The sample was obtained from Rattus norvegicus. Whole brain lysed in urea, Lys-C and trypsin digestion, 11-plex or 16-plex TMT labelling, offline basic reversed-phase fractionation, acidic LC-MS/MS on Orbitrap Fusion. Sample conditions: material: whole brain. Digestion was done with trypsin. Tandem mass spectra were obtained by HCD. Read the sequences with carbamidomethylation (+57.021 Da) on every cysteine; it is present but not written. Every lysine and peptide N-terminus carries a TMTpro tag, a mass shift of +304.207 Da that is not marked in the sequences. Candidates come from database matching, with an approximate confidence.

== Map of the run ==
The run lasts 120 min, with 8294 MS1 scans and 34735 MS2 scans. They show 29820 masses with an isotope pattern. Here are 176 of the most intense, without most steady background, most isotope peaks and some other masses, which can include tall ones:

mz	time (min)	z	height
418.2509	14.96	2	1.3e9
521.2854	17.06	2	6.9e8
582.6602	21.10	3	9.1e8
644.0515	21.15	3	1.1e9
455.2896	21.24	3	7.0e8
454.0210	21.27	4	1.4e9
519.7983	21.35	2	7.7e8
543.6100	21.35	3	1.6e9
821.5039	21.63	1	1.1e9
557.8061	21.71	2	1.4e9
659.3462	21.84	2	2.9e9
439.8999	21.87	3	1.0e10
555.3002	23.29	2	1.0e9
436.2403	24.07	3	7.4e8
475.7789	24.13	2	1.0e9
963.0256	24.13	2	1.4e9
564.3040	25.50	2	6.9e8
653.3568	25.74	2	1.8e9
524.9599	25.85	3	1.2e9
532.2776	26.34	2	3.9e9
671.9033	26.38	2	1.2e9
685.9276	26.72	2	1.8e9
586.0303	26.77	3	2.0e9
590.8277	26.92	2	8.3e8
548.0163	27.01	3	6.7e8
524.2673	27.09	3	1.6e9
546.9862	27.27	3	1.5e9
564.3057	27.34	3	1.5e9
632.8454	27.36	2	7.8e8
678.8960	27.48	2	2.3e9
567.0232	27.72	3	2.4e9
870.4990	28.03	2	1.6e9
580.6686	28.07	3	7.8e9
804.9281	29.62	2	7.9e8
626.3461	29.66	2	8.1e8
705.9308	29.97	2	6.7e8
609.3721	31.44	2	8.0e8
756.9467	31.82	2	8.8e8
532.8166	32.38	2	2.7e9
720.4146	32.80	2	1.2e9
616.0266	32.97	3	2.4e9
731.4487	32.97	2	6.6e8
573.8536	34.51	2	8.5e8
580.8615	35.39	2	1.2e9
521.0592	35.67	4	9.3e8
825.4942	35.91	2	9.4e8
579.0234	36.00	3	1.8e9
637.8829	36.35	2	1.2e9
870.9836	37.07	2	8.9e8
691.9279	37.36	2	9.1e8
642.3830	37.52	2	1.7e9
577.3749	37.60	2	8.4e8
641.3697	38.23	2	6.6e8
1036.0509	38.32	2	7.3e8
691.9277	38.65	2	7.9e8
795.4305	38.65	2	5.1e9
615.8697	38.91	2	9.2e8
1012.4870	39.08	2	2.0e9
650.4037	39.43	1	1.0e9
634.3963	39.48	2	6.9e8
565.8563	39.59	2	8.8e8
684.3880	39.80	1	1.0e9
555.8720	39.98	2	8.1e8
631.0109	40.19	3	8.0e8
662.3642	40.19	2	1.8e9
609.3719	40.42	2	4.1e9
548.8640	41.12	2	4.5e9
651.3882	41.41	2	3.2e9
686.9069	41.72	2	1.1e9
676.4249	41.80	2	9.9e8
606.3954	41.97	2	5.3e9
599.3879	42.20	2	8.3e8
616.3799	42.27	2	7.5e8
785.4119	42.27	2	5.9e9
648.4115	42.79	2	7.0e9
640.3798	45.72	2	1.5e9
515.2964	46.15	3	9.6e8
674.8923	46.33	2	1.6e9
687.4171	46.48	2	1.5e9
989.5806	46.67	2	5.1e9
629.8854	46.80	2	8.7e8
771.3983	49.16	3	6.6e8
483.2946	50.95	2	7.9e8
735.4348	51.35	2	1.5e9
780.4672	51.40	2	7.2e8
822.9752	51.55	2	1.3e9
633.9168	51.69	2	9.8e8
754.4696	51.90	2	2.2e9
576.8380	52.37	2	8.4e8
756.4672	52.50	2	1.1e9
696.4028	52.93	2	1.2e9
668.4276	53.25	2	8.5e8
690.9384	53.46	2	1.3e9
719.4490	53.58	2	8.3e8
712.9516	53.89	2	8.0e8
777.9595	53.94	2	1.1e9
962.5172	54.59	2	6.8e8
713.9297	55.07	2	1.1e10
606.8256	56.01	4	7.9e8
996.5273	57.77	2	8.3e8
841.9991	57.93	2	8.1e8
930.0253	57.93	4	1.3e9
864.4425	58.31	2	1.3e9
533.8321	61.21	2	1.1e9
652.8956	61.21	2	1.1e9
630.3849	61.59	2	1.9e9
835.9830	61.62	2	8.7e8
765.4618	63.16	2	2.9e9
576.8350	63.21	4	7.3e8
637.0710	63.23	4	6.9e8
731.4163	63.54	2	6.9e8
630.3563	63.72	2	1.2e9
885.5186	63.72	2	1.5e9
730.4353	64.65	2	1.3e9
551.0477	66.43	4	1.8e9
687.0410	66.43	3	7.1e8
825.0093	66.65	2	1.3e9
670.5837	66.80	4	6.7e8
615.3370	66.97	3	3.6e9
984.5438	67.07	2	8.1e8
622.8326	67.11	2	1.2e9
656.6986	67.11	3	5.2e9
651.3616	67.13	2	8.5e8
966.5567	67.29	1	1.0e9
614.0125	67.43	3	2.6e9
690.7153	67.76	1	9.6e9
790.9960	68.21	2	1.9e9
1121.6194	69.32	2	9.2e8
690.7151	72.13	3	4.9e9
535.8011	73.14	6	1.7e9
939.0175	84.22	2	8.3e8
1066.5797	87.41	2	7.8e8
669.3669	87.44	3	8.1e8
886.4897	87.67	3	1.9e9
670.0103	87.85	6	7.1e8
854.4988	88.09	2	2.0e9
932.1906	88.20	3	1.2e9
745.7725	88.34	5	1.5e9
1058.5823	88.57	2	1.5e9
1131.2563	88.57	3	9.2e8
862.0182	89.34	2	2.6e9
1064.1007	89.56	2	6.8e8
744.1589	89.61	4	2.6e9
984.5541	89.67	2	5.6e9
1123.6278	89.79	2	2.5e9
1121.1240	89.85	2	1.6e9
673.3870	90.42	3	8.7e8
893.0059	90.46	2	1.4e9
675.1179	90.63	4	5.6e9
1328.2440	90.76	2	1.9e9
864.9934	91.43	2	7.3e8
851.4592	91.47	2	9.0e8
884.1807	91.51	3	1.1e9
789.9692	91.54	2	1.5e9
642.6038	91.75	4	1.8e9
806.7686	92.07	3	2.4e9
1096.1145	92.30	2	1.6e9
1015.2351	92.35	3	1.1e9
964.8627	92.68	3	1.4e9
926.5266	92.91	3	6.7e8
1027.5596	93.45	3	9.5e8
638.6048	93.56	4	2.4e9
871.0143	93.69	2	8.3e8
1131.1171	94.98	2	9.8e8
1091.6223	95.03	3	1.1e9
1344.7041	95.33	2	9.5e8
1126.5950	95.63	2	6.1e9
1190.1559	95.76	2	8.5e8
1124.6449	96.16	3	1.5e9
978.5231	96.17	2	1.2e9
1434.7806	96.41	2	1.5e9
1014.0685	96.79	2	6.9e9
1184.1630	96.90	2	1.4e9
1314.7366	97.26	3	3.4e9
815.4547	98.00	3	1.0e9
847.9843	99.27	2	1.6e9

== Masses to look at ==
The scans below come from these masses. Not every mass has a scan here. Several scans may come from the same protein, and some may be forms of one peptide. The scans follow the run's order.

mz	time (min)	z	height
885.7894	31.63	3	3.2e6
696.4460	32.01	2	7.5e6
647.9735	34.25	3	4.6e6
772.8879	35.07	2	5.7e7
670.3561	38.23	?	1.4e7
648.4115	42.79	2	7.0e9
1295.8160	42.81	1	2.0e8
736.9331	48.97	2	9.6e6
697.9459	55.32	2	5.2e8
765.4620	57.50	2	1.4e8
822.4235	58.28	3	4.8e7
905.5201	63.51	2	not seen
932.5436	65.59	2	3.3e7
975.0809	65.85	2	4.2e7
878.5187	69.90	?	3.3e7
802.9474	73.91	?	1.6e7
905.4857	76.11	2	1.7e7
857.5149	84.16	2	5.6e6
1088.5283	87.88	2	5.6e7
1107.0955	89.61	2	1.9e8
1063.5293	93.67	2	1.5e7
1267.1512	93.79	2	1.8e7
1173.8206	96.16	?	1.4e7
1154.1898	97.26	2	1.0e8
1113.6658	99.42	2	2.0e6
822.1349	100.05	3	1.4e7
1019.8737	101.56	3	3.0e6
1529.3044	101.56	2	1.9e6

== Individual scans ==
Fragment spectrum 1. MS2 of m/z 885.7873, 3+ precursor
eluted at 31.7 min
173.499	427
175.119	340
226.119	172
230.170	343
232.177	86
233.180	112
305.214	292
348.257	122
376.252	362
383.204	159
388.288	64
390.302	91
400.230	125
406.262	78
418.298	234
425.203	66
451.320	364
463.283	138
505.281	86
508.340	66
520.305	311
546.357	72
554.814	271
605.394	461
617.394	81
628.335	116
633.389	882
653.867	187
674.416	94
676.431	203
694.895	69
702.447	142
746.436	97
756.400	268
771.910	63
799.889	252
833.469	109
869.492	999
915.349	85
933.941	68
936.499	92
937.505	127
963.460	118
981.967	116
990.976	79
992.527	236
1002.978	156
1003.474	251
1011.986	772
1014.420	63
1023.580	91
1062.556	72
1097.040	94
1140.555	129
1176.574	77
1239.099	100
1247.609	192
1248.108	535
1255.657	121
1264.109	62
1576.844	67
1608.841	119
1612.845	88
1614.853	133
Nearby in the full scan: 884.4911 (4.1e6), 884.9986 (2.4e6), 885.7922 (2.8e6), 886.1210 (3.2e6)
Proposed peptides:
1) ASGLPPTESNCEVPRPSTAPQR: 0.99
From: Serine/threonine-protein kinase MARK2 (Mark2, A0A8I5Y7M0)
Interpreted peaks: 175.119 y1, 400.230 y3, 756.400 y7, 505.281 y9(2+), 554.814 y10(2+), 799.889 y14(2+), 963.460 y17(2+), 1011.986 y18(2+), 1097.040 y20(2+), 1140.555 y21(2+), 376.252 b1, 463.283 b2, 520.305 b3, 633.389 b4, 383.204 y3-17, 992.527 y9-17, 1002.978 y18-18(2+), 1003.474 y18-17(2+), 348.257 a1, 605.394 a4, 226.119 int. PQ, 425.203 int. PPTE, 305.214 cleaved tag

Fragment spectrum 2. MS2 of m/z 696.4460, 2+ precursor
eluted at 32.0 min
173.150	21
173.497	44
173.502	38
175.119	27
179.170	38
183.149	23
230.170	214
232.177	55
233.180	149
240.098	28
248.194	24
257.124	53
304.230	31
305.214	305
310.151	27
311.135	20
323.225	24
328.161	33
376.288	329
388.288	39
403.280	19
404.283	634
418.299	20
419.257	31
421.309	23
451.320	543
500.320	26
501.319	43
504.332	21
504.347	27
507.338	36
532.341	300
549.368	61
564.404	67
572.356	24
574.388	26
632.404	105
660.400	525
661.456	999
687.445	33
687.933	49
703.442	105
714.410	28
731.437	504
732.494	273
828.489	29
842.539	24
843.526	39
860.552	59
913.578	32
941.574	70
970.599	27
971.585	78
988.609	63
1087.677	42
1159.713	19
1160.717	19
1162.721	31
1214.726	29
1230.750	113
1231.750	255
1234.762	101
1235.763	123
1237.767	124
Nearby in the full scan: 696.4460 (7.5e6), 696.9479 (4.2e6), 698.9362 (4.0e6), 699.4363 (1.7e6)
Proposed peptides:
1) VQQAPIK: 0.99
From: Guanidinoacetate N-methyltransferase (Gamt, P10868)
Interpreted peaks: 451.320 y1, 564.404 y2, 661.456 y3, 732.494 y4, 860.552 y5, 988.609 y6, 404.283 b1, 532.341 b2, 660.400 b3, 731.437 b4, 828.489 b5, 941.574 b6, 843.526 y5-17, 971.585 y6-17, 714.410 b4-17, 376.288 a1, 504.347 a2, 632.404 a3, 703.442 a4, 913.578 a6, 687.445 p-18(2+), 687.933 p-17(2+), 257.124 int. QQ, 328.161 int. QQA, 305.214 cleaved tag

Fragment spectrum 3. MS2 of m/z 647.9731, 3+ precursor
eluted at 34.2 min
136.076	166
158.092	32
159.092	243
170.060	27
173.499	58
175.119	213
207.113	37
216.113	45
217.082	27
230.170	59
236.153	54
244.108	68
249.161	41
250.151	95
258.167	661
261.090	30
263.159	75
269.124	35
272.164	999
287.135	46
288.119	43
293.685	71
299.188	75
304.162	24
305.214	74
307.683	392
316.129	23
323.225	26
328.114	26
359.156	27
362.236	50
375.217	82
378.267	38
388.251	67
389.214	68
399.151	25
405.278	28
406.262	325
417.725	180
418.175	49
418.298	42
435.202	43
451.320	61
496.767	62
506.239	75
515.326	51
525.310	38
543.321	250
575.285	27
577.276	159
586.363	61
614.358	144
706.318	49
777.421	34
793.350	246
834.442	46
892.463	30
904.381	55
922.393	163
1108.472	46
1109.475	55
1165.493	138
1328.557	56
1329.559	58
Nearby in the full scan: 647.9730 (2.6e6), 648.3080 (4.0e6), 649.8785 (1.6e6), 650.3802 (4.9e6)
Proposed peptides:
1) THAYGWESEAAMER: 0.99
From: Cysteine desulfurase (Nfs1, Q99P39)
Interpreted peaks: 175.119 y1, 304.162 y2, 435.202 y3, 506.239 y4, 577.276 y5, 706.318 y6, 793.350 y7, 922.393 y8, 1108.472 y9, 1165.493 y10, 1328.557 y11, 406.262 b1, 543.321 b2, 272.164 b2(2+), 614.358 b3, 307.683 b3(2+), 777.421 b4, 389.214 b4(2+), 834.442 b5, 417.725 b5(2+), 575.285 b7(2+), 158.092 y1-17, 287.135 y2-17, 418.175 y3-17, 904.381 y8-18, 525.310 b2-18, 263.159 b2-18(2+), 378.267 a1, 515.326 a2, 586.363 a3, 216.113 int. GW-28, 217.082 int. ES, 244.108 int. GW, 261.090 int. ME, 288.119 int. SEA, 316.129 int. WE, 359.156 int. SEAA, 136.076 imm Y, 159.092 imm W, 305.214 cleaved tag, 1109.475 y9+i, 1329.559 y11+i

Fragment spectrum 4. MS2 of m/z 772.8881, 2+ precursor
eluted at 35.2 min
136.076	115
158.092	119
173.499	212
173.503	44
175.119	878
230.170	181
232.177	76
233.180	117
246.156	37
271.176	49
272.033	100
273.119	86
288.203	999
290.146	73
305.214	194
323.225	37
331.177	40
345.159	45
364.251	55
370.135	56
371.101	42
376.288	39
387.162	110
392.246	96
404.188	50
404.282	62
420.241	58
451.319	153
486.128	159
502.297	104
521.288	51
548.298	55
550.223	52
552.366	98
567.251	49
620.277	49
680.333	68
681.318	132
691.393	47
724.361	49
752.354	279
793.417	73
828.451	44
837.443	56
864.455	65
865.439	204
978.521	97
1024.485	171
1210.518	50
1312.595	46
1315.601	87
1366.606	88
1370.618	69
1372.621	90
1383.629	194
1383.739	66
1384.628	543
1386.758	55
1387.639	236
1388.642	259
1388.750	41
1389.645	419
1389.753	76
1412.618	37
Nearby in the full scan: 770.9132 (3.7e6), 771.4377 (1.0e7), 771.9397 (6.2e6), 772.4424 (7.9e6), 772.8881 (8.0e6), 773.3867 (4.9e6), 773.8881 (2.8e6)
Proposed peptides:
1) SECAILYNDR: 0.99
From: Dual specificity calcium/calmodulin-dependent 3',5'-cyclic nucleotide phosphodiesterase 1B (Pde1b, Q01066)
Interpreted peaks: 175.119 y1, 290.146 y2, 404.188 y3, 567.251 y4, 680.333 y5, 793.417 y6, 864.455 y7, 1024.485 y8, 392.246 b1, 521.288 b2, 681.318 b3, 752.354 b4, 865.439 b5, 978.521 b6, 158.092 y1-17, 273.119 y2-17, 387.162 y3-17, 550.223 y4-17, 364.251 a1, 724.361 a4, 837.443 a5, 345.159 int. CAI, 136.076 imm Y, 305.214 cleaved tag

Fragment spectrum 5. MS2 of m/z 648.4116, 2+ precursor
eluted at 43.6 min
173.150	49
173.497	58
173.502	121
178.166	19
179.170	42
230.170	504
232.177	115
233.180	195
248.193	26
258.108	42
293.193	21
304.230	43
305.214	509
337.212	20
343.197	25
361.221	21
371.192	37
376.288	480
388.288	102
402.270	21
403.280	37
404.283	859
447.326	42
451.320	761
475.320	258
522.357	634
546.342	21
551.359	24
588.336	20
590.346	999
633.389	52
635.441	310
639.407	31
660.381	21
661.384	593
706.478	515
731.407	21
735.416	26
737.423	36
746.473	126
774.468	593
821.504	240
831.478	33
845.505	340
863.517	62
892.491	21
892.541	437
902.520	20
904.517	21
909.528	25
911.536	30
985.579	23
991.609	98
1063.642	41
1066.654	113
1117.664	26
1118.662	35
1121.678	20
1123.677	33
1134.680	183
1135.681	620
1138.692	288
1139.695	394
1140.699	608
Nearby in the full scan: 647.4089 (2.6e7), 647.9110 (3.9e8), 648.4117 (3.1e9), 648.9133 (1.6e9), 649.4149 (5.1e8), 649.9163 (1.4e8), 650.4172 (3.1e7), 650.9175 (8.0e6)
Proposed peptides:
1) VADALAK: 0.99
From: Hemoglobin subunit alpha-1/2 (Hba1, P01946) (or a close relative)
Interpreted peaks: 451.320 y1, 522.357 y2, 635.441 y3, 706.478 y4, 821.504 y5, 892.541 y6, 404.283 b1, 475.320 b2, 590.346 b3, 661.384 b4, 774.468 b5, 845.505 b6, 376.288 a1, 447.326 a2, 633.389 a4, 746.473 a5, 639.407 p-18(2+), 258.108 int. ADA, 371.192 int. ADAL, 305.214 cleaved tag

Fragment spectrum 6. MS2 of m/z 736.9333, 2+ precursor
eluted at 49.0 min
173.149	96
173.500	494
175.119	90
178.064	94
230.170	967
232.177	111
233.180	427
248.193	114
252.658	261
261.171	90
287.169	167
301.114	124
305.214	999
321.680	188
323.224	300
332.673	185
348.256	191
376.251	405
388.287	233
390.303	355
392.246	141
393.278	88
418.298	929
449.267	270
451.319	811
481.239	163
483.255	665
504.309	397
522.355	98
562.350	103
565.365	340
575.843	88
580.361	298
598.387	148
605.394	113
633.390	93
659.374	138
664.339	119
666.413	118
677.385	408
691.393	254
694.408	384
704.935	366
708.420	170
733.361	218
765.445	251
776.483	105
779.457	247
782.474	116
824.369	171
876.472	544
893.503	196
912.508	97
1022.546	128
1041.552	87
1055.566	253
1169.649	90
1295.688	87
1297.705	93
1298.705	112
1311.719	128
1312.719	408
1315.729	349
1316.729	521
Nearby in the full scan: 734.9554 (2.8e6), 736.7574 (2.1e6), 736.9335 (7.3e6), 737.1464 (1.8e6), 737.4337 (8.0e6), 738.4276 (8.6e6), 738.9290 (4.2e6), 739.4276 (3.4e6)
Proposed peptides:
1) LFEAQEK: 0.99
From: Cysteine--tRNA ligase, cytoplasmic (Cars1, A6HYC6)
Interpreted peaks: 451.319 y1, 580.361 y2, 708.420 y3, 779.457 y4, 1055.566 y6, 418.298 b1, 565.365 b2, 694.408 b3, 765.445 b4, 893.503 b5, 1022.546 b6, 562.350 y2-18, 691.393 y3-17, 876.472 b5-17, 390.303 a1, 666.413 a3, 305.214 cleaved tag

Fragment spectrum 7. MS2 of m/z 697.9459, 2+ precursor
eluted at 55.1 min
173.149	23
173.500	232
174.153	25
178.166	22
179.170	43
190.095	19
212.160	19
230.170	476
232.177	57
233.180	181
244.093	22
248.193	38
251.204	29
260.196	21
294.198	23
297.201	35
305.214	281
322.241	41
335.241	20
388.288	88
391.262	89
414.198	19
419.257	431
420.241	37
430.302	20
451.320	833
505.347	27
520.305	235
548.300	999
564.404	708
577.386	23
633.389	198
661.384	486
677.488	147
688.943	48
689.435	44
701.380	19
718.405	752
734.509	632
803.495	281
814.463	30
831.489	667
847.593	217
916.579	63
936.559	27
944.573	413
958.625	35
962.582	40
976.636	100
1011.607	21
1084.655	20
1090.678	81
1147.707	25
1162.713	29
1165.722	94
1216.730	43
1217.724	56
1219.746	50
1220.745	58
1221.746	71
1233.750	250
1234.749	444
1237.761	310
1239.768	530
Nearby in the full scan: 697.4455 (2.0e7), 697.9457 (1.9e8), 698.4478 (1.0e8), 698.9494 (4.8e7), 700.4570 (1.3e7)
Proposed peptides:
1) NEIGILK: 0.99
From: CaM kinase-like vesicle-associated protein (Camkv, Q63092)
Interpreted peaks: 451.320 y1, 564.404 y2, 677.488 y3, 734.509 y4, 847.593 y5, 976.636 y6, 419.257 b1, 548.300 b2, 661.384 b3, 718.405 b4, 831.489 b5, 944.573 b6, 958.625 y6-18, 701.380 b4-17, 814.463 b5-17, 391.262 a1, 520.305 a2, 633.389 a3, 803.495 a5, 916.579 a6, 688.943 p-18(2+), 689.435 p-17(2+), 305.214 cleaved tag

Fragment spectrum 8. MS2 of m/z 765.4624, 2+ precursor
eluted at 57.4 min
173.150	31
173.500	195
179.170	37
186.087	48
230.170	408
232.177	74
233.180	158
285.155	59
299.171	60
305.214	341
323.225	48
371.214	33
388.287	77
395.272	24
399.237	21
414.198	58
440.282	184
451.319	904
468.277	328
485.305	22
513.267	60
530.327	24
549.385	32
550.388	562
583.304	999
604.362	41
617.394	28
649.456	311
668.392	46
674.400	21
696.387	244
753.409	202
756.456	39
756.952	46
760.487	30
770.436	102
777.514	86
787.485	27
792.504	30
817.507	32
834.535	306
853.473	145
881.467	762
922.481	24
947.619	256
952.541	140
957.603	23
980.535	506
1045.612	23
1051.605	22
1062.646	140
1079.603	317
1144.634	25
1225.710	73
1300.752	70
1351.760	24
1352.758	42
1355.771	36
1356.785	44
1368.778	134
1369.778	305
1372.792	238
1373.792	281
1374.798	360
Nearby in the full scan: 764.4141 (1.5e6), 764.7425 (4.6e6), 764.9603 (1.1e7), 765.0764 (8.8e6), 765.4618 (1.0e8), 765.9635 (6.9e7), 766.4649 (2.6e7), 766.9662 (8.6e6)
Proposed peptides:
1) YDLGQVVK: 0.99
From: CaM kinase-like vesicle-associated protein (Camkv, Q63092)
Interpreted peaks: 451.319 y1, 550.388 y2, 649.456 y3, 777.514 y4, 834.535 y5, 947.619 y6, 1062.646 y7, 468.277 b1, 583.304 b2, 696.387 b3, 753.409 b4, 881.467 b5, 980.535 b6, 1079.603 b7, 760.487 y4-17, 817.507 y5-17, 1045.612 y7-17, 440.282 a1, 668.392 a3, 853.473 a5, 952.541 a6, 1051.605 a7, 756.456 p-18(2+), 756.952 p-17(2+), 186.087 int. GQ, 285.155 int. GQV, 299.171 int. LGQ, 414.198 int. DLGQ, 305.214 cleaved tag

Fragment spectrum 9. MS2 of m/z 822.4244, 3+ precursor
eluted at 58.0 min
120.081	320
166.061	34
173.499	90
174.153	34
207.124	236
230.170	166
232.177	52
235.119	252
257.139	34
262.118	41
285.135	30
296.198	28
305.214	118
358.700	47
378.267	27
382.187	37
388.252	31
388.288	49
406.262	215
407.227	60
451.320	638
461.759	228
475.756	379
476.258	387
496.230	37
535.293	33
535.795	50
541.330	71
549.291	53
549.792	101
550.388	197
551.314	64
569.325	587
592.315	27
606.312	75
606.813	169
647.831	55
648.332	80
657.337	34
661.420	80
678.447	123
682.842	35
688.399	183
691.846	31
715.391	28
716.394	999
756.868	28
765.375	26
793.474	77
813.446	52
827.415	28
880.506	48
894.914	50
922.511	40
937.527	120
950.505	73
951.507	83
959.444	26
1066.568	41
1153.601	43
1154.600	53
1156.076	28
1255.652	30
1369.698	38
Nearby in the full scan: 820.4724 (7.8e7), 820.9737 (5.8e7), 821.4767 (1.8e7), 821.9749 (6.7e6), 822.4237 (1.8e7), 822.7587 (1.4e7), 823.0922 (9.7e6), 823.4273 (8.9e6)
Proposed peptides:
1) TYFPHFNTSEGSDQVK: 0.99
From: a variant or close relative of Hemoglobin subunit alpha-1/2 (Hba1, P01946)
Interpreted peaks: 451.320 y1, 550.388 y2, 678.447 y3, 793.474 y4, 880.506 y5, 937.527 y6, 1066.568 y7, 1153.601 y8, 406.262 b1, 569.325 b2, 716.394 b3, 813.446 b4, 950.505 b5, 475.756 b5(2+), 549.291 b6(2+), 606.312 b7(2+), 661.420 y3-17, 551.314 b2-18, 647.831 b8-18(2+), 378.267 a1, 541.330 a2, 688.399 a3, 922.511 a5, 207.124 int. PH-28, 235.119 int. PH, 257.139 int. HF-28, 262.118 int. FN, 285.135 int. HF, 382.187 int. FPH, 496.230 int. PHFN, 120.081 imm F, 305.214 cleaved tag, 476.258 b5(2+)+i, 648.332 b8-18(2+)+i, 951.507 b5+i, 1154.600 y8+i

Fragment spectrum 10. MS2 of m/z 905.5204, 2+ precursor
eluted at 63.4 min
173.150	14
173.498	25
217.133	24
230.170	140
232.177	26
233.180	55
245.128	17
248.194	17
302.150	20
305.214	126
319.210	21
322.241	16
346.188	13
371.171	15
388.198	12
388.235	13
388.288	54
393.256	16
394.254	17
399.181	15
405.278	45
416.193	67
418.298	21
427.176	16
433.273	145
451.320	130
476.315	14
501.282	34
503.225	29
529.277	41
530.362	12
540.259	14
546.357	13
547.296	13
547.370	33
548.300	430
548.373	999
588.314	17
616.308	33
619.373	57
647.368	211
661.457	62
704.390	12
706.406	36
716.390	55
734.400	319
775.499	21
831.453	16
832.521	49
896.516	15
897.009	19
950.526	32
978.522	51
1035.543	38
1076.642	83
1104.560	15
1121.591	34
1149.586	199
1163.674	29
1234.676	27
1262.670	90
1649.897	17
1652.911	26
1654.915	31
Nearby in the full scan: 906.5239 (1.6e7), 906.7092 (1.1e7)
Proposed peptides:
1) QDVSPFGNIPK: 0.99
From: Glypican 5 (Gpc5, A0ABK0LRH5)
Interpreted peaks: 451.320 y1, 548.373 y2, 661.457 y3, 775.499 y4, 832.521 y5, 1076.642 y7, 1163.674 y8, 433.273 b1, 548.300 b2, 647.368 b3, 734.400 b4, 831.453 b5, 978.522 b6, 1035.543 b7, 1149.586 b8, 1262.670 b9, 530.362 y2-18, 716.390 b4-18, 405.278 a1, 619.373 a3, 706.406 a4, 950.526 a6, 1121.591 a8, 1234.676 a9, 896.516 p-18(2+), 897.009 p-17(2+), 217.133 int. PF-28, 245.128 int. PF, 302.150 int. PFG, 416.193 int. PFGN, 529.277 int. PFGNI, 305.214 cleaved tag

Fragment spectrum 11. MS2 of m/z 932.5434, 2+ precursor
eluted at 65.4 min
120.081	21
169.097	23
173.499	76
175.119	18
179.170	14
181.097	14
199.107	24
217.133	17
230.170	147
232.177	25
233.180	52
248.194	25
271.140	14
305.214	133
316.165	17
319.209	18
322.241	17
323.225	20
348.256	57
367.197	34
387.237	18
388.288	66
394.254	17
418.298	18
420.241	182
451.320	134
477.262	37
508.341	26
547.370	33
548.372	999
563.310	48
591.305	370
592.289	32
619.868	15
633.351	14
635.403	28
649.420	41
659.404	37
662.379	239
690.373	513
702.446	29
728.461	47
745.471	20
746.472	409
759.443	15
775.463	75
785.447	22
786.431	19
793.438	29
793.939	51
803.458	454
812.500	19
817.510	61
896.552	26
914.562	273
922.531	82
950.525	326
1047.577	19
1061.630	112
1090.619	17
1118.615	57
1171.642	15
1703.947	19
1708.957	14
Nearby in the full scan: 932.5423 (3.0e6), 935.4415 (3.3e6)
Proposed peptides:
1) DGNVIFPAPTPK: 0.99
From: proton-translocating NAD(P)(+) transhydrogenase (Nnt, A0A8I6A0P0)
Interpreted peaks: 451.320 y1, 548.372 y2, 649.420 y3, 746.472 y4, 817.510 y5, 914.562 y6, 1061.630 y7, 420.241 b1, 477.262 b2, 591.305 b3, 690.373 b4, 803.458 b5, 950.525 b6, 1047.577 b7, 1118.615 b8, 728.461 y4-18, 896.552 y6-18, 785.447 b5-18, 786.431 b5-17, 563.310 a3, 662.379 a4, 775.463 a5, 922.531 a6, 1090.619 a8, 169.097 int. PA, 181.097 int. PT-18, 199.107 int. PT, 271.140 int. GNV, 316.165 int. FPA, 367.197 int. PAPT, 120.081 imm F, 305.214 cleaved tag

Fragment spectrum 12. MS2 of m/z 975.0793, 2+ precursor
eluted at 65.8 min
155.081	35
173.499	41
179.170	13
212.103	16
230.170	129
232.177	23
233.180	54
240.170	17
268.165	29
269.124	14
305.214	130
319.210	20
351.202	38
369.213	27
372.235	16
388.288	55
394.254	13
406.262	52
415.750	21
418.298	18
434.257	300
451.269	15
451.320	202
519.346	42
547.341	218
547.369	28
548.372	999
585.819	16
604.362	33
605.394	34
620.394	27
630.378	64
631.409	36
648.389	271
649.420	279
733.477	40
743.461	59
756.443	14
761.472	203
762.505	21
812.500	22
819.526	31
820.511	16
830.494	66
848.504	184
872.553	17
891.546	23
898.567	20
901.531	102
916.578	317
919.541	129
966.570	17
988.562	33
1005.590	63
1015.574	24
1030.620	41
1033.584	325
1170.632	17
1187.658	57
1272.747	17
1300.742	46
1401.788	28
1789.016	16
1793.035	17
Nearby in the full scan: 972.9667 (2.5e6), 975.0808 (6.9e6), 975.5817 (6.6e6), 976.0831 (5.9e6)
Proposed peptides:
1) ELTLSANPGITPK: 0.99
From: Leucine-rich repeat-containing protein 73 (Lrrc73, Q587K4)
Interpreted peaks: 451.320 y1, 548.372 y2, 649.420 y3, 762.505 y4, 819.526 y5, 916.578 y6, 1030.620 y7, 434.257 b1, 547.341 b2, 648.389 b3, 761.472 b4, 848.504 b5, 919.541 b6, 1033.584 b7, 1187.658 b9, 1300.742 b10, 1401.788 b11, 631.409 y3-18, 898.567 y6-18, 630.378 b3-18, 743.461 b4-18, 830.494 b5-18, 901.531 b6-18, 1015.574 b7-18, 1170.632 b9-17, 406.262 a1, 519.346 a2, 620.394 a3, 733.477 a4, 820.511 a5, 891.546 a6, 1005.590 a7, 1272.747 a10, 966.570 p-17(2+), 155.081 int. PG, 212.103 int. NP, 268.165 int. PGI, 269.124 int. NPG, 369.213 int. PGIT, 305.214 cleaved tag

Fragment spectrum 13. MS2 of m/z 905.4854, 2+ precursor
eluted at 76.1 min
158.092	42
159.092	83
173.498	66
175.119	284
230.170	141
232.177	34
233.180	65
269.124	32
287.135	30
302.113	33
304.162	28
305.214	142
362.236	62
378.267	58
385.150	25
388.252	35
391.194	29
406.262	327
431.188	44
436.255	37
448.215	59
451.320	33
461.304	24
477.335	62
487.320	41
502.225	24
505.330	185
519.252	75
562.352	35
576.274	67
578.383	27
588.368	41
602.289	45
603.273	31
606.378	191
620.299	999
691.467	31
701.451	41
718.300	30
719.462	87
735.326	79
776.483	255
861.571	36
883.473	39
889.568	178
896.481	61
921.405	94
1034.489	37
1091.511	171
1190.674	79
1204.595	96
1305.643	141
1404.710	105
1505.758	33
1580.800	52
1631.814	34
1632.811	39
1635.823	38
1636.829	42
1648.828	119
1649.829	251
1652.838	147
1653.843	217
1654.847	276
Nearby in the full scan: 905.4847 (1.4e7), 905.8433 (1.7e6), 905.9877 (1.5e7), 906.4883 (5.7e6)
Proposed peptides:
1) TVTLGIWDTAGSER: 0.99
From: RAB24, member RAS oncogene family (Rab24, A0A096MKB0)
Interpreted peaks: 175.119 y1, 304.162 y2, 391.194 y3, 448.215 y4, 519.252 y5, 620.299 y6, 735.326 y7, 921.405 y8, 1034.489 y9, 1091.511 y10, 1204.595 y11, 1305.643 y12, 1404.710 y13, 406.262 b1, 505.330 b2, 606.378 b3, 719.462 b4, 776.483 b5, 889.568 b6, 1190.674 b8, 158.092 y1-17, 287.135 y2-17, 431.188 y4-17, 502.225 y5-17, 602.289 y6-18, 603.273 y6-17, 718.300 y7-17, 487.320 b2-18, 588.368 b3-18, 701.451 b4-18, 378.267 a1, 477.335 a2, 578.383 a3, 691.467 a4, 861.571 a6, 896.481 p-18(2+), 302.113 int. WD, 159.092 imm W, 305.214 cleaved tag

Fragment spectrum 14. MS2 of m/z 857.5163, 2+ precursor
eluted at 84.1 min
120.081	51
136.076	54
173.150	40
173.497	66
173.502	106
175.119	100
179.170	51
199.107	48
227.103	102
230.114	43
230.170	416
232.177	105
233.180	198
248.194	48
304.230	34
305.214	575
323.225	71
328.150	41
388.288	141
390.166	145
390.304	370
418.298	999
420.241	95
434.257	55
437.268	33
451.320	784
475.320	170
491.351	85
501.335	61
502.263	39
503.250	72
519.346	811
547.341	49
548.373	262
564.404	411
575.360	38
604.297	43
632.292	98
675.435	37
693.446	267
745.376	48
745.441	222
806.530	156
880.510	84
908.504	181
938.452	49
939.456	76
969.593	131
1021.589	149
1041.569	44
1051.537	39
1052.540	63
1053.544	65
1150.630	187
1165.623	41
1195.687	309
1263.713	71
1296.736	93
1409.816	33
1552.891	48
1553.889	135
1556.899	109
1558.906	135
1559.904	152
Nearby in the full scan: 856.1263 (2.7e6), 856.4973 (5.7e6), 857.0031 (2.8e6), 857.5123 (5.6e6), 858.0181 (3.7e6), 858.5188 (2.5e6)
Proposed peptides:
1) LTPEYLELK: 0.99
From: Erlin-1 (Erlin1, B1WBY7)
Interpreted peaks: 451.320 y1, 564.404 y2, 693.446 y3, 806.530 y4, 969.593 y5, 1195.687 y7, 1296.736 y8, 418.298 b1, 519.346 b2, 745.441 b4, 908.504 b5, 1021.589 b6, 1150.630 b7, 1263.713 b8, 675.435 y3-18, 501.335 b2-18, 390.304 a1, 491.351 a2, 880.510 a5, 199.107 int. TP, 227.103 int. PE, 328.150 int. TPE, 390.166 int. PEY, 503.250 int. PEYL, 632.292 int. PEYLE, 745.376 int. PEYLEL, 136.076 imm Y, 305.214 cleaved tag

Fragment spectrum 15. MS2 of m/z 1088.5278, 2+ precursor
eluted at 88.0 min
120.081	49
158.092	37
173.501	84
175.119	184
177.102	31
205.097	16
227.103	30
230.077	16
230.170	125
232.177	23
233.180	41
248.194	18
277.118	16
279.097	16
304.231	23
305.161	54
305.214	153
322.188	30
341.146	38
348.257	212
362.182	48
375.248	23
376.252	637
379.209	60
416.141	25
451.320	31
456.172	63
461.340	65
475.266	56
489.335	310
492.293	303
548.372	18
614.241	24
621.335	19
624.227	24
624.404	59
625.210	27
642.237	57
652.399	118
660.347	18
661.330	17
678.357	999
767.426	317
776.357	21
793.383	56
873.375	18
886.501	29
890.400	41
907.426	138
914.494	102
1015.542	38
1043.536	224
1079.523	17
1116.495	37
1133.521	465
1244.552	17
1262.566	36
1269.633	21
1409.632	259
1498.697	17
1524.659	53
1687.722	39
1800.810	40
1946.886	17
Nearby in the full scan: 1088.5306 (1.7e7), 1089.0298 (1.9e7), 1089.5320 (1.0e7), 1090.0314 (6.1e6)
Proposed peptides:
1) ALYDFEPENDGELGFR: 0.99
From: Endophilin-A2 (Sh3gl1, O35964)
Interpreted peaks: 175.119 y1, 322.188 y2, 379.209 y3, 492.293 y4, 621.335 y5, 678.357 y6, 793.383 y7, 907.426 y8, 1133.521 y10, 1262.566 y11, 1409.632 y12, 1524.659 y13, 1687.722 y14, 1800.810 y15, 376.252 b1, 489.335 b2, 652.399 b3, 767.426 b4, 914.494 b5, 1043.536 b6, 1269.633 b8, 1498.697 b10, 158.092 y1-17, 305.161 y2-17, 362.182 y3-17, 475.266 y4-17, 660.347 y6-18, 661.330 y6-17, 776.357 y7-17, 890.400 y8-17, 1116.495 y10-17, 1244.552 y11-18, 348.257 a1, 461.340 a2, 624.404 a3, 886.501 a5, 1015.542 a6, 1079.523 p-18(2+), 177.102 int. GF-28, 205.097 int. GF, 227.103 int. EP, 230.077 int. ND, 277.118 int. FE, 279.097 int. YD, 341.146 int. PEN, 416.141 int. ENDG, 456.172 int. PEND, 642.237 int. PENDGE, 120.081 imm F, 305.214 cleaved tag

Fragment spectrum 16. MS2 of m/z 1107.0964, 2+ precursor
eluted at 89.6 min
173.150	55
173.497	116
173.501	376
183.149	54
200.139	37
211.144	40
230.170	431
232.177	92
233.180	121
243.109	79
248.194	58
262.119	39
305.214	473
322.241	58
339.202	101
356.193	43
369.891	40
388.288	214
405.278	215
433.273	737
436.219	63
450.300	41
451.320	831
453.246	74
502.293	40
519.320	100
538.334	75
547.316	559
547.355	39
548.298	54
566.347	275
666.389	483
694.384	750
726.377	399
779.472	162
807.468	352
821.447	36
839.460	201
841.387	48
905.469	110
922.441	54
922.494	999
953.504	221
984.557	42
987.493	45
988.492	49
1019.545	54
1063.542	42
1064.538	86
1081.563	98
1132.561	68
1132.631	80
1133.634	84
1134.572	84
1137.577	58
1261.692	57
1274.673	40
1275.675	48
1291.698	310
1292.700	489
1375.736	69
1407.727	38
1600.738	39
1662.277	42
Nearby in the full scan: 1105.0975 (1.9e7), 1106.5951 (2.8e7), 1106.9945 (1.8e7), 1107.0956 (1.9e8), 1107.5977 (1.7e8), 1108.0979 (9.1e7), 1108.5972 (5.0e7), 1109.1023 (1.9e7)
Proposed peptides:
1) QNFIDPLQNLCDK: 0.99
From: Endophilin-A2 (Sh3gl1, O35964)
Interpreted peaks: 451.320 y1, 566.347 y2, 726.377 y3, 839.460 y4, 953.504 y5, 1081.563 y6, 1291.698 y8, 433.273 b1, 547.316 b2, 694.384 b3, 807.468 b4, 922.494 b5, 1019.545 b6, 1132.631 b7, 821.447 y4-18, 1063.542 y6-18, 1064.538 y6-17, 1274.673 y8-17, 905.469 b5-17, 405.278 a1, 519.320 a2, 666.389 a3, 779.472 a4, 183.149 int. PL-28, 211.144 int. PL, 243.109 int. QN, 262.119 int. NF, 339.202 int. PLQ, 356.193 int. LQN, 453.246 int. PLQN, 305.214 cleaved tag, 1133.634 b7+i, 1275.675 y8-17+i, 1292.700 y8+i

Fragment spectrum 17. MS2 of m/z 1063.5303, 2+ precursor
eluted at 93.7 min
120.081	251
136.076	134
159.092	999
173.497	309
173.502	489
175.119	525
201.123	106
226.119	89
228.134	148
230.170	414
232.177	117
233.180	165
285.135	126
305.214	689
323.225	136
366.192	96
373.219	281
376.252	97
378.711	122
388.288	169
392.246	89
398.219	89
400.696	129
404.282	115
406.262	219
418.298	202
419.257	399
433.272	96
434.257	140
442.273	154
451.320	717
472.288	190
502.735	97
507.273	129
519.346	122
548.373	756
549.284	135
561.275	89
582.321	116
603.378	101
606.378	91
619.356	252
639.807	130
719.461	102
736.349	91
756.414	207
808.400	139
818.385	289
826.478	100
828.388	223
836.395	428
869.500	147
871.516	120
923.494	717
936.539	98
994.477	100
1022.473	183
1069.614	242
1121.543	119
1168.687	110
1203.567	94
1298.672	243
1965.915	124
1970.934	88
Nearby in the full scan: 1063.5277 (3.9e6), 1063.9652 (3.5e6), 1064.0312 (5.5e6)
Proposed peptides:
1) NYMDFLDSQTATFIR: 0.90
From: Elongator complex protein 1 (Elp1, Q8VHU4)
Interpreted peaks: 175.119 y1, 923.494 y8, 1298.672 y11, 419.257 b1, 582.321 b2, 828.388 b4, 1203.567 b7, 120.081 imm F, 136.076 imm Y, 305.214 cleaved tag

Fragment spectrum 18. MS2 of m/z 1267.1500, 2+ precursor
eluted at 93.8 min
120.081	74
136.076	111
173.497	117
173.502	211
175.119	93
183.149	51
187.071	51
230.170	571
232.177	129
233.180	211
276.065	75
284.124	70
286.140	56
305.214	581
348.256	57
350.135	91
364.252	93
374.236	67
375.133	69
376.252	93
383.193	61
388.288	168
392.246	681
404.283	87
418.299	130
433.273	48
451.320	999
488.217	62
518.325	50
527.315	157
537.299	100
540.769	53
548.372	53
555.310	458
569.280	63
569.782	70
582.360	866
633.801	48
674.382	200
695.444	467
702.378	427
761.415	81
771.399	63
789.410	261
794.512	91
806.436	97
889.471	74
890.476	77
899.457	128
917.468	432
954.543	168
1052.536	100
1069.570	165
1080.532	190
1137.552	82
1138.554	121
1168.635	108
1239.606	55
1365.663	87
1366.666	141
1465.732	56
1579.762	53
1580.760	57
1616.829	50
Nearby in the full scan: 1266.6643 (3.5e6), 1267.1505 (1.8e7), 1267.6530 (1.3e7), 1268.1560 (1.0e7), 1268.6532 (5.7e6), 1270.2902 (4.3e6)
Proposed peptides:
1) SYFSQYGEVVDCVIMK: 0.99
From: DAZ associated protein 1 (Dazap1, A0A8I6ANV1)
Interpreted peaks: 451.320 y1, 582.360 y2, 695.444 y3, 794.512 y4, 954.543 y5, 1069.570 y6, 1168.635 y7, 1616.829 y11, 392.246 b1, 555.310 b2, 702.378 b3, 789.410 b4, 917.468 b5, 1080.532 b6, 1137.552 b7, 1365.663 b9, 1579.762 b11, 1052.536 y6-17, 537.299 b2-18, 771.399 b4-18, 899.457 b5-18, 364.252 a1, 527.315 a2, 674.382 a3, 761.415 a4, 889.471 a5, 187.071 int. GE, 276.065 int. DC, 286.140 int. GEV, 350.135 int. YGE, 375.133 int. VDC, 488.217 int. DCVI, 120.081 imm F, 136.076 imm Y, 305.214 cleaved tag, 890.476 a5+i, 1366.666 b9+i, 1580.760 b11+i

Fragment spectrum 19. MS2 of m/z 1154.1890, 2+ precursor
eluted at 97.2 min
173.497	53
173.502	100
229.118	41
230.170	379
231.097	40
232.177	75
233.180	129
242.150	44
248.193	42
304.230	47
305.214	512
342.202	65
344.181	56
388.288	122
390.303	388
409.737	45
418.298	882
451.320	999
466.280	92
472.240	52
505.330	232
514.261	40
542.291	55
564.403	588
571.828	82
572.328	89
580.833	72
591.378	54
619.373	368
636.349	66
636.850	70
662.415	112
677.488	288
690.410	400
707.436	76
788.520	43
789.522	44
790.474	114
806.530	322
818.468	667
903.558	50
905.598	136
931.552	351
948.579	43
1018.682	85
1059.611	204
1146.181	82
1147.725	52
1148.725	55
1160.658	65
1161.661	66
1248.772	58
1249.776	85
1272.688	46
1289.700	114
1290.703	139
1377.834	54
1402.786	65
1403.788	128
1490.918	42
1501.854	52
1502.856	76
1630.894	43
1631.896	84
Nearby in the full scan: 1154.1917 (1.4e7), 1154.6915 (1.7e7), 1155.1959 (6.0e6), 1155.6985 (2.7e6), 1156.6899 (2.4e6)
Proposed peptides:
1) ISNAQLQTELVEILK: 0.99
From: Cullin-5 (Cul5, Q9JJ31)
Interpreted peaks: 451.320 y1, 564.403 y2, 677.488 y3, 806.530 y4, 905.598 y5, 1018.682 y6, 1147.725 y7, 1248.772 y8, 418.298 b1, 505.330 b2, 619.373 b3, 690.410 b4, 818.468 b5, 931.552 b6, 1059.611 b7, 1160.658 b8, 1289.700 b9, 1402.786 b10, 1501.854 b11, 1630.894 b12, 788.520 y4-18, 390.303 a1, 591.378 a3, 662.415 a4, 790.474 a5, 903.558 a6, 229.118 int. VE, 231.097 int. TE, 242.150 int. QL, 342.202 int. ELV, 344.181 int. TEL, 472.240 int. LQTE, 305.214 cleaved tag, 1148.725 y7+i, 1161.661 b8+i, 1249.776 y8+i, 1290.703 b9+i, 1502.856 b11+i

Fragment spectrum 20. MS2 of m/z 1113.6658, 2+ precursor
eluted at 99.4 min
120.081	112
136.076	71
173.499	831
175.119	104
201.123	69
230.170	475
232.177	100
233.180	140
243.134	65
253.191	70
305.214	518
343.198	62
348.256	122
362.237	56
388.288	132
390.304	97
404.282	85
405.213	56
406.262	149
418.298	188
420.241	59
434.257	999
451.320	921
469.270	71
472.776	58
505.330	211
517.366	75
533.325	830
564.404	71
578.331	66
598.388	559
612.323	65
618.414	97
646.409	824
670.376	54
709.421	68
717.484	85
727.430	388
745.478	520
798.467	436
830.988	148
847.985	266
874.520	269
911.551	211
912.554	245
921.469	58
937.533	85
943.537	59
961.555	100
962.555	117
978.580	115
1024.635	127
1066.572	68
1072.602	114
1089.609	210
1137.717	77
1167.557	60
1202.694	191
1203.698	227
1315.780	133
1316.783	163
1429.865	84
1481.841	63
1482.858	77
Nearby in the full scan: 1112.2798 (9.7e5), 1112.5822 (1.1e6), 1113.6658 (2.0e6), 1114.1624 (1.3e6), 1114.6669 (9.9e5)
Proposed peptides:
1) EVLVESQLLLAEFK: 0.99
From: Vacuolar protein sorting 13 homolog D (Vps13d, A0A8I6GHP9)
Interpreted peaks: 451.320 y1, 598.388 y2, 727.430 y3, 798.467 y4, 911.551 y5, 1024.635 y6, 1137.717 y7, 1481.841 y10, 434.257 b1, 533.325 b2, 646.409 b3, 745.478 b4, 874.520 b5, 961.555 b6, 1089.609 b7, 1202.694 b8, 1315.780 b9, 709.421 y3-18, 943.537 b6-18, 406.262 a1, 505.330 a2, 618.414 a3, 717.484 a4, 120.081 imm F, 305.214 cleaved tag, 912.554 y5+i, 962.555 b6+i, 1203.698 b8+i, 1316.783 b9+i

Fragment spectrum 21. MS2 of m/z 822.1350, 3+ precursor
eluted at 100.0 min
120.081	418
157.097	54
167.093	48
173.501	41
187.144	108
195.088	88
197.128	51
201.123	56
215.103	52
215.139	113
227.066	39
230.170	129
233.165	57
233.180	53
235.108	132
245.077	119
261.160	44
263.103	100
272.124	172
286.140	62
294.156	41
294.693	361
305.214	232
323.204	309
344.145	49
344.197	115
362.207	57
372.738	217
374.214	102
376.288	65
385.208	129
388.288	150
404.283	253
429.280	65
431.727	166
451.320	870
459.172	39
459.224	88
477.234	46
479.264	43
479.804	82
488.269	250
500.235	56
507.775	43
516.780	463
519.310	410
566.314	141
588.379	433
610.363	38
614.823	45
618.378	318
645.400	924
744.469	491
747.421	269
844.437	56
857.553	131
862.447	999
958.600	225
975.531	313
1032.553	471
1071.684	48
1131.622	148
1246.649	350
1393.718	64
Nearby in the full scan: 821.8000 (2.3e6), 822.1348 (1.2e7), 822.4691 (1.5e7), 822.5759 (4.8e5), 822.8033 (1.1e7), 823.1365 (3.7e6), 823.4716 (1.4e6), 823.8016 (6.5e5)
Proposed peptides:
1) VDVEDLGVDFLTIVGHK: 0.99
From: Selenocysteine lyase (Scly, Q68FT9)
Interpreted peaks: 451.320 y1, 588.379 y2, 294.693 y2(2+), 645.400 y3, 323.204 y3(2+), 744.469 y4, 372.738 y4(2+), 857.553 y5, 429.280 y5(2+), 958.600 y6, 479.804 y6(2+), 1071.684 y7, 404.283 b1, 519.310 b2, 618.378 b3, 747.421 b4, 862.447 b5, 975.531 b6, 1032.553 b7, 1131.622 b8, 1246.649 b9, 1393.718 b10, 844.437 b5-18, 376.288 a1, 157.097 int. GV, 167.093 int. GH-28, 187.144 int. LT-28, 195.088 int. GH, 197.128 int. LT-18, 215.103 int. DV, 215.139 int. LT, 227.066 int. ED-18, 233.165 int. FL-28, 235.108 int. DF-28, 245.077 int. ED, 261.160 int. FL, 263.103 int. DF, 272.124 int. GVD, 286.140 int. DLG, 294.156 int. VGH, 344.145 int. DVE, 344.197 int. FLT-18, 362.207 int. FLT, 385.208 int. DLGV, 459.172 int. DVED, 477.234 int. DFLT, 120.081 imm F, 305.214 cleaved tag

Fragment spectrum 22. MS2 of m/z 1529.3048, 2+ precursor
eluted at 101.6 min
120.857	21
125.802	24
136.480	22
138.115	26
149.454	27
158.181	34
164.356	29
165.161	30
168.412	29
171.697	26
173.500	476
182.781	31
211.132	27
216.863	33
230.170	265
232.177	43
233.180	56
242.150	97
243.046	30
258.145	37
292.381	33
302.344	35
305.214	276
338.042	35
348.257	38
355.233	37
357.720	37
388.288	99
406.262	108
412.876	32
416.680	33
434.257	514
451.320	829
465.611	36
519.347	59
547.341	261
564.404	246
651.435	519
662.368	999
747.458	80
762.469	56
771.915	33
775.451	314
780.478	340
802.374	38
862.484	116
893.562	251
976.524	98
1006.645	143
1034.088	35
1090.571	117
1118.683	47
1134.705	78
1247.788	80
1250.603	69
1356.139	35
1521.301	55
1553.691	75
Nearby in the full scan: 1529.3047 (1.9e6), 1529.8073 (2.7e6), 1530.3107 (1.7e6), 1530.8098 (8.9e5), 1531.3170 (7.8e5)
Proposed peptides:
1) ELDLSNNCMGDTGVLQLLESLK: 0.99
From: Ribonuclease inhibitor (Rnh1, A6HXQ3)
Interpreted peaks: 451.320 y1, 564.404 y2, 651.435 y3, 780.478 y4, 893.562 y5, 1006.645 y6, 1134.705 y7, 1247.788 y8, 434.257 b1, 547.341 b2, 662.368 b3, 775.451 b4, 862.484 b5, 976.524 b6, 1090.571 b7, 1250.603 b8, 1553.691 b11, 762.469 y4-18, 406.262 a1, 519.347 a2, 747.458 a4, 242.150 int. LQ, 258.145 int. TGV, 355.233 int. LQL, 305.214 cleaved tag

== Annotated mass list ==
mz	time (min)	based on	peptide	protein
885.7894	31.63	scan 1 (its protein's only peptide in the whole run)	ASGLPPTESNCEVPRPSTAPQR	Mark2 (rests on one peptide)
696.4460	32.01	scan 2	VQQAPIK	Gamt
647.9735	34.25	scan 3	THAYGWESEAAMER	Nfs1
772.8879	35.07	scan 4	SECAILYNDR	Pde1b
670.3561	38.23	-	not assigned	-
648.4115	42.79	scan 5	VADALAK	Hba1 (or a close relative)
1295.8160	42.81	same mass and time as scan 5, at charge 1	VADALAK	Hba1 (or a close relative)
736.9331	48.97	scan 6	LFEAQEK	Cars1
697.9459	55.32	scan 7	NEIGILK	Camkv
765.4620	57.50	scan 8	YDLGQVVK	Camkv
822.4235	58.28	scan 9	TYFPHFNTSEGSDQVK	a variant or close relative of Hba1
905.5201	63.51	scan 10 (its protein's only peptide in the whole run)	QDVSPFGNIPK	Gpc5 (rests on one peptide)
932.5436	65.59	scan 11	DGNVIFPAPTPK	Nnt
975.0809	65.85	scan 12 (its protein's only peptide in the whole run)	ELTLSANPGITPK	Lrrc73 (rests on one peptide)
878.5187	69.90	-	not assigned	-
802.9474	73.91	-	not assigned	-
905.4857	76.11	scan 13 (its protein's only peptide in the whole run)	TVTLGIWDTAGSER	Rab24 (rests on one peptide)
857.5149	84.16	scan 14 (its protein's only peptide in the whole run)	LTPEYLELK	Erlin1 (rests on one peptide)
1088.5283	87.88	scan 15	ALYDFEPENDGELGFR	Sh3gl1
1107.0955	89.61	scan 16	QNFIDPLQNLCDK	Sh3gl1
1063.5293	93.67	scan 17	NYMDFLDSQTATFIR	Elp1
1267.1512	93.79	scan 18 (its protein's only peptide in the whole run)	SYFSQYGEVVDCVIMK	Dazap1 (rests on one peptide)
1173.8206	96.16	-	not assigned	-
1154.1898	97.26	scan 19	ISNAQLQTELVEILK	Cul5
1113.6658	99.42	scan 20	EVLVESQLLLAEFK	Vps13d
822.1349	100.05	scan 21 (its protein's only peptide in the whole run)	VDVEDLGVDFLTIVGHK	Scly (rests on one peptide)
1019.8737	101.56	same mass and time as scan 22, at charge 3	ELDLSNNCMGDTGVLQLLESLK	Rnh1
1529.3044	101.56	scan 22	ELDLSNNCMGDTGVLQLLESLK	Rnh1

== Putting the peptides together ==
- Scans 5 and 9: 2 peptides of Hemoglobin subunit alpha-1/2 (Hba1, P01946) or of its close relatives.
- Scans 7 and 8: 2 peptides of CaM kinase-like vesicle-associated protein (Camkv, Q63092). These scans cover residues 24-31 and 69-75 of its 504 residues.
- Scans 15 and 16: 2 peptides of Endophilin-A2 (Sh3gl1, O35964). These scans cover residues 137-149 and 313-328 of its 368 residues.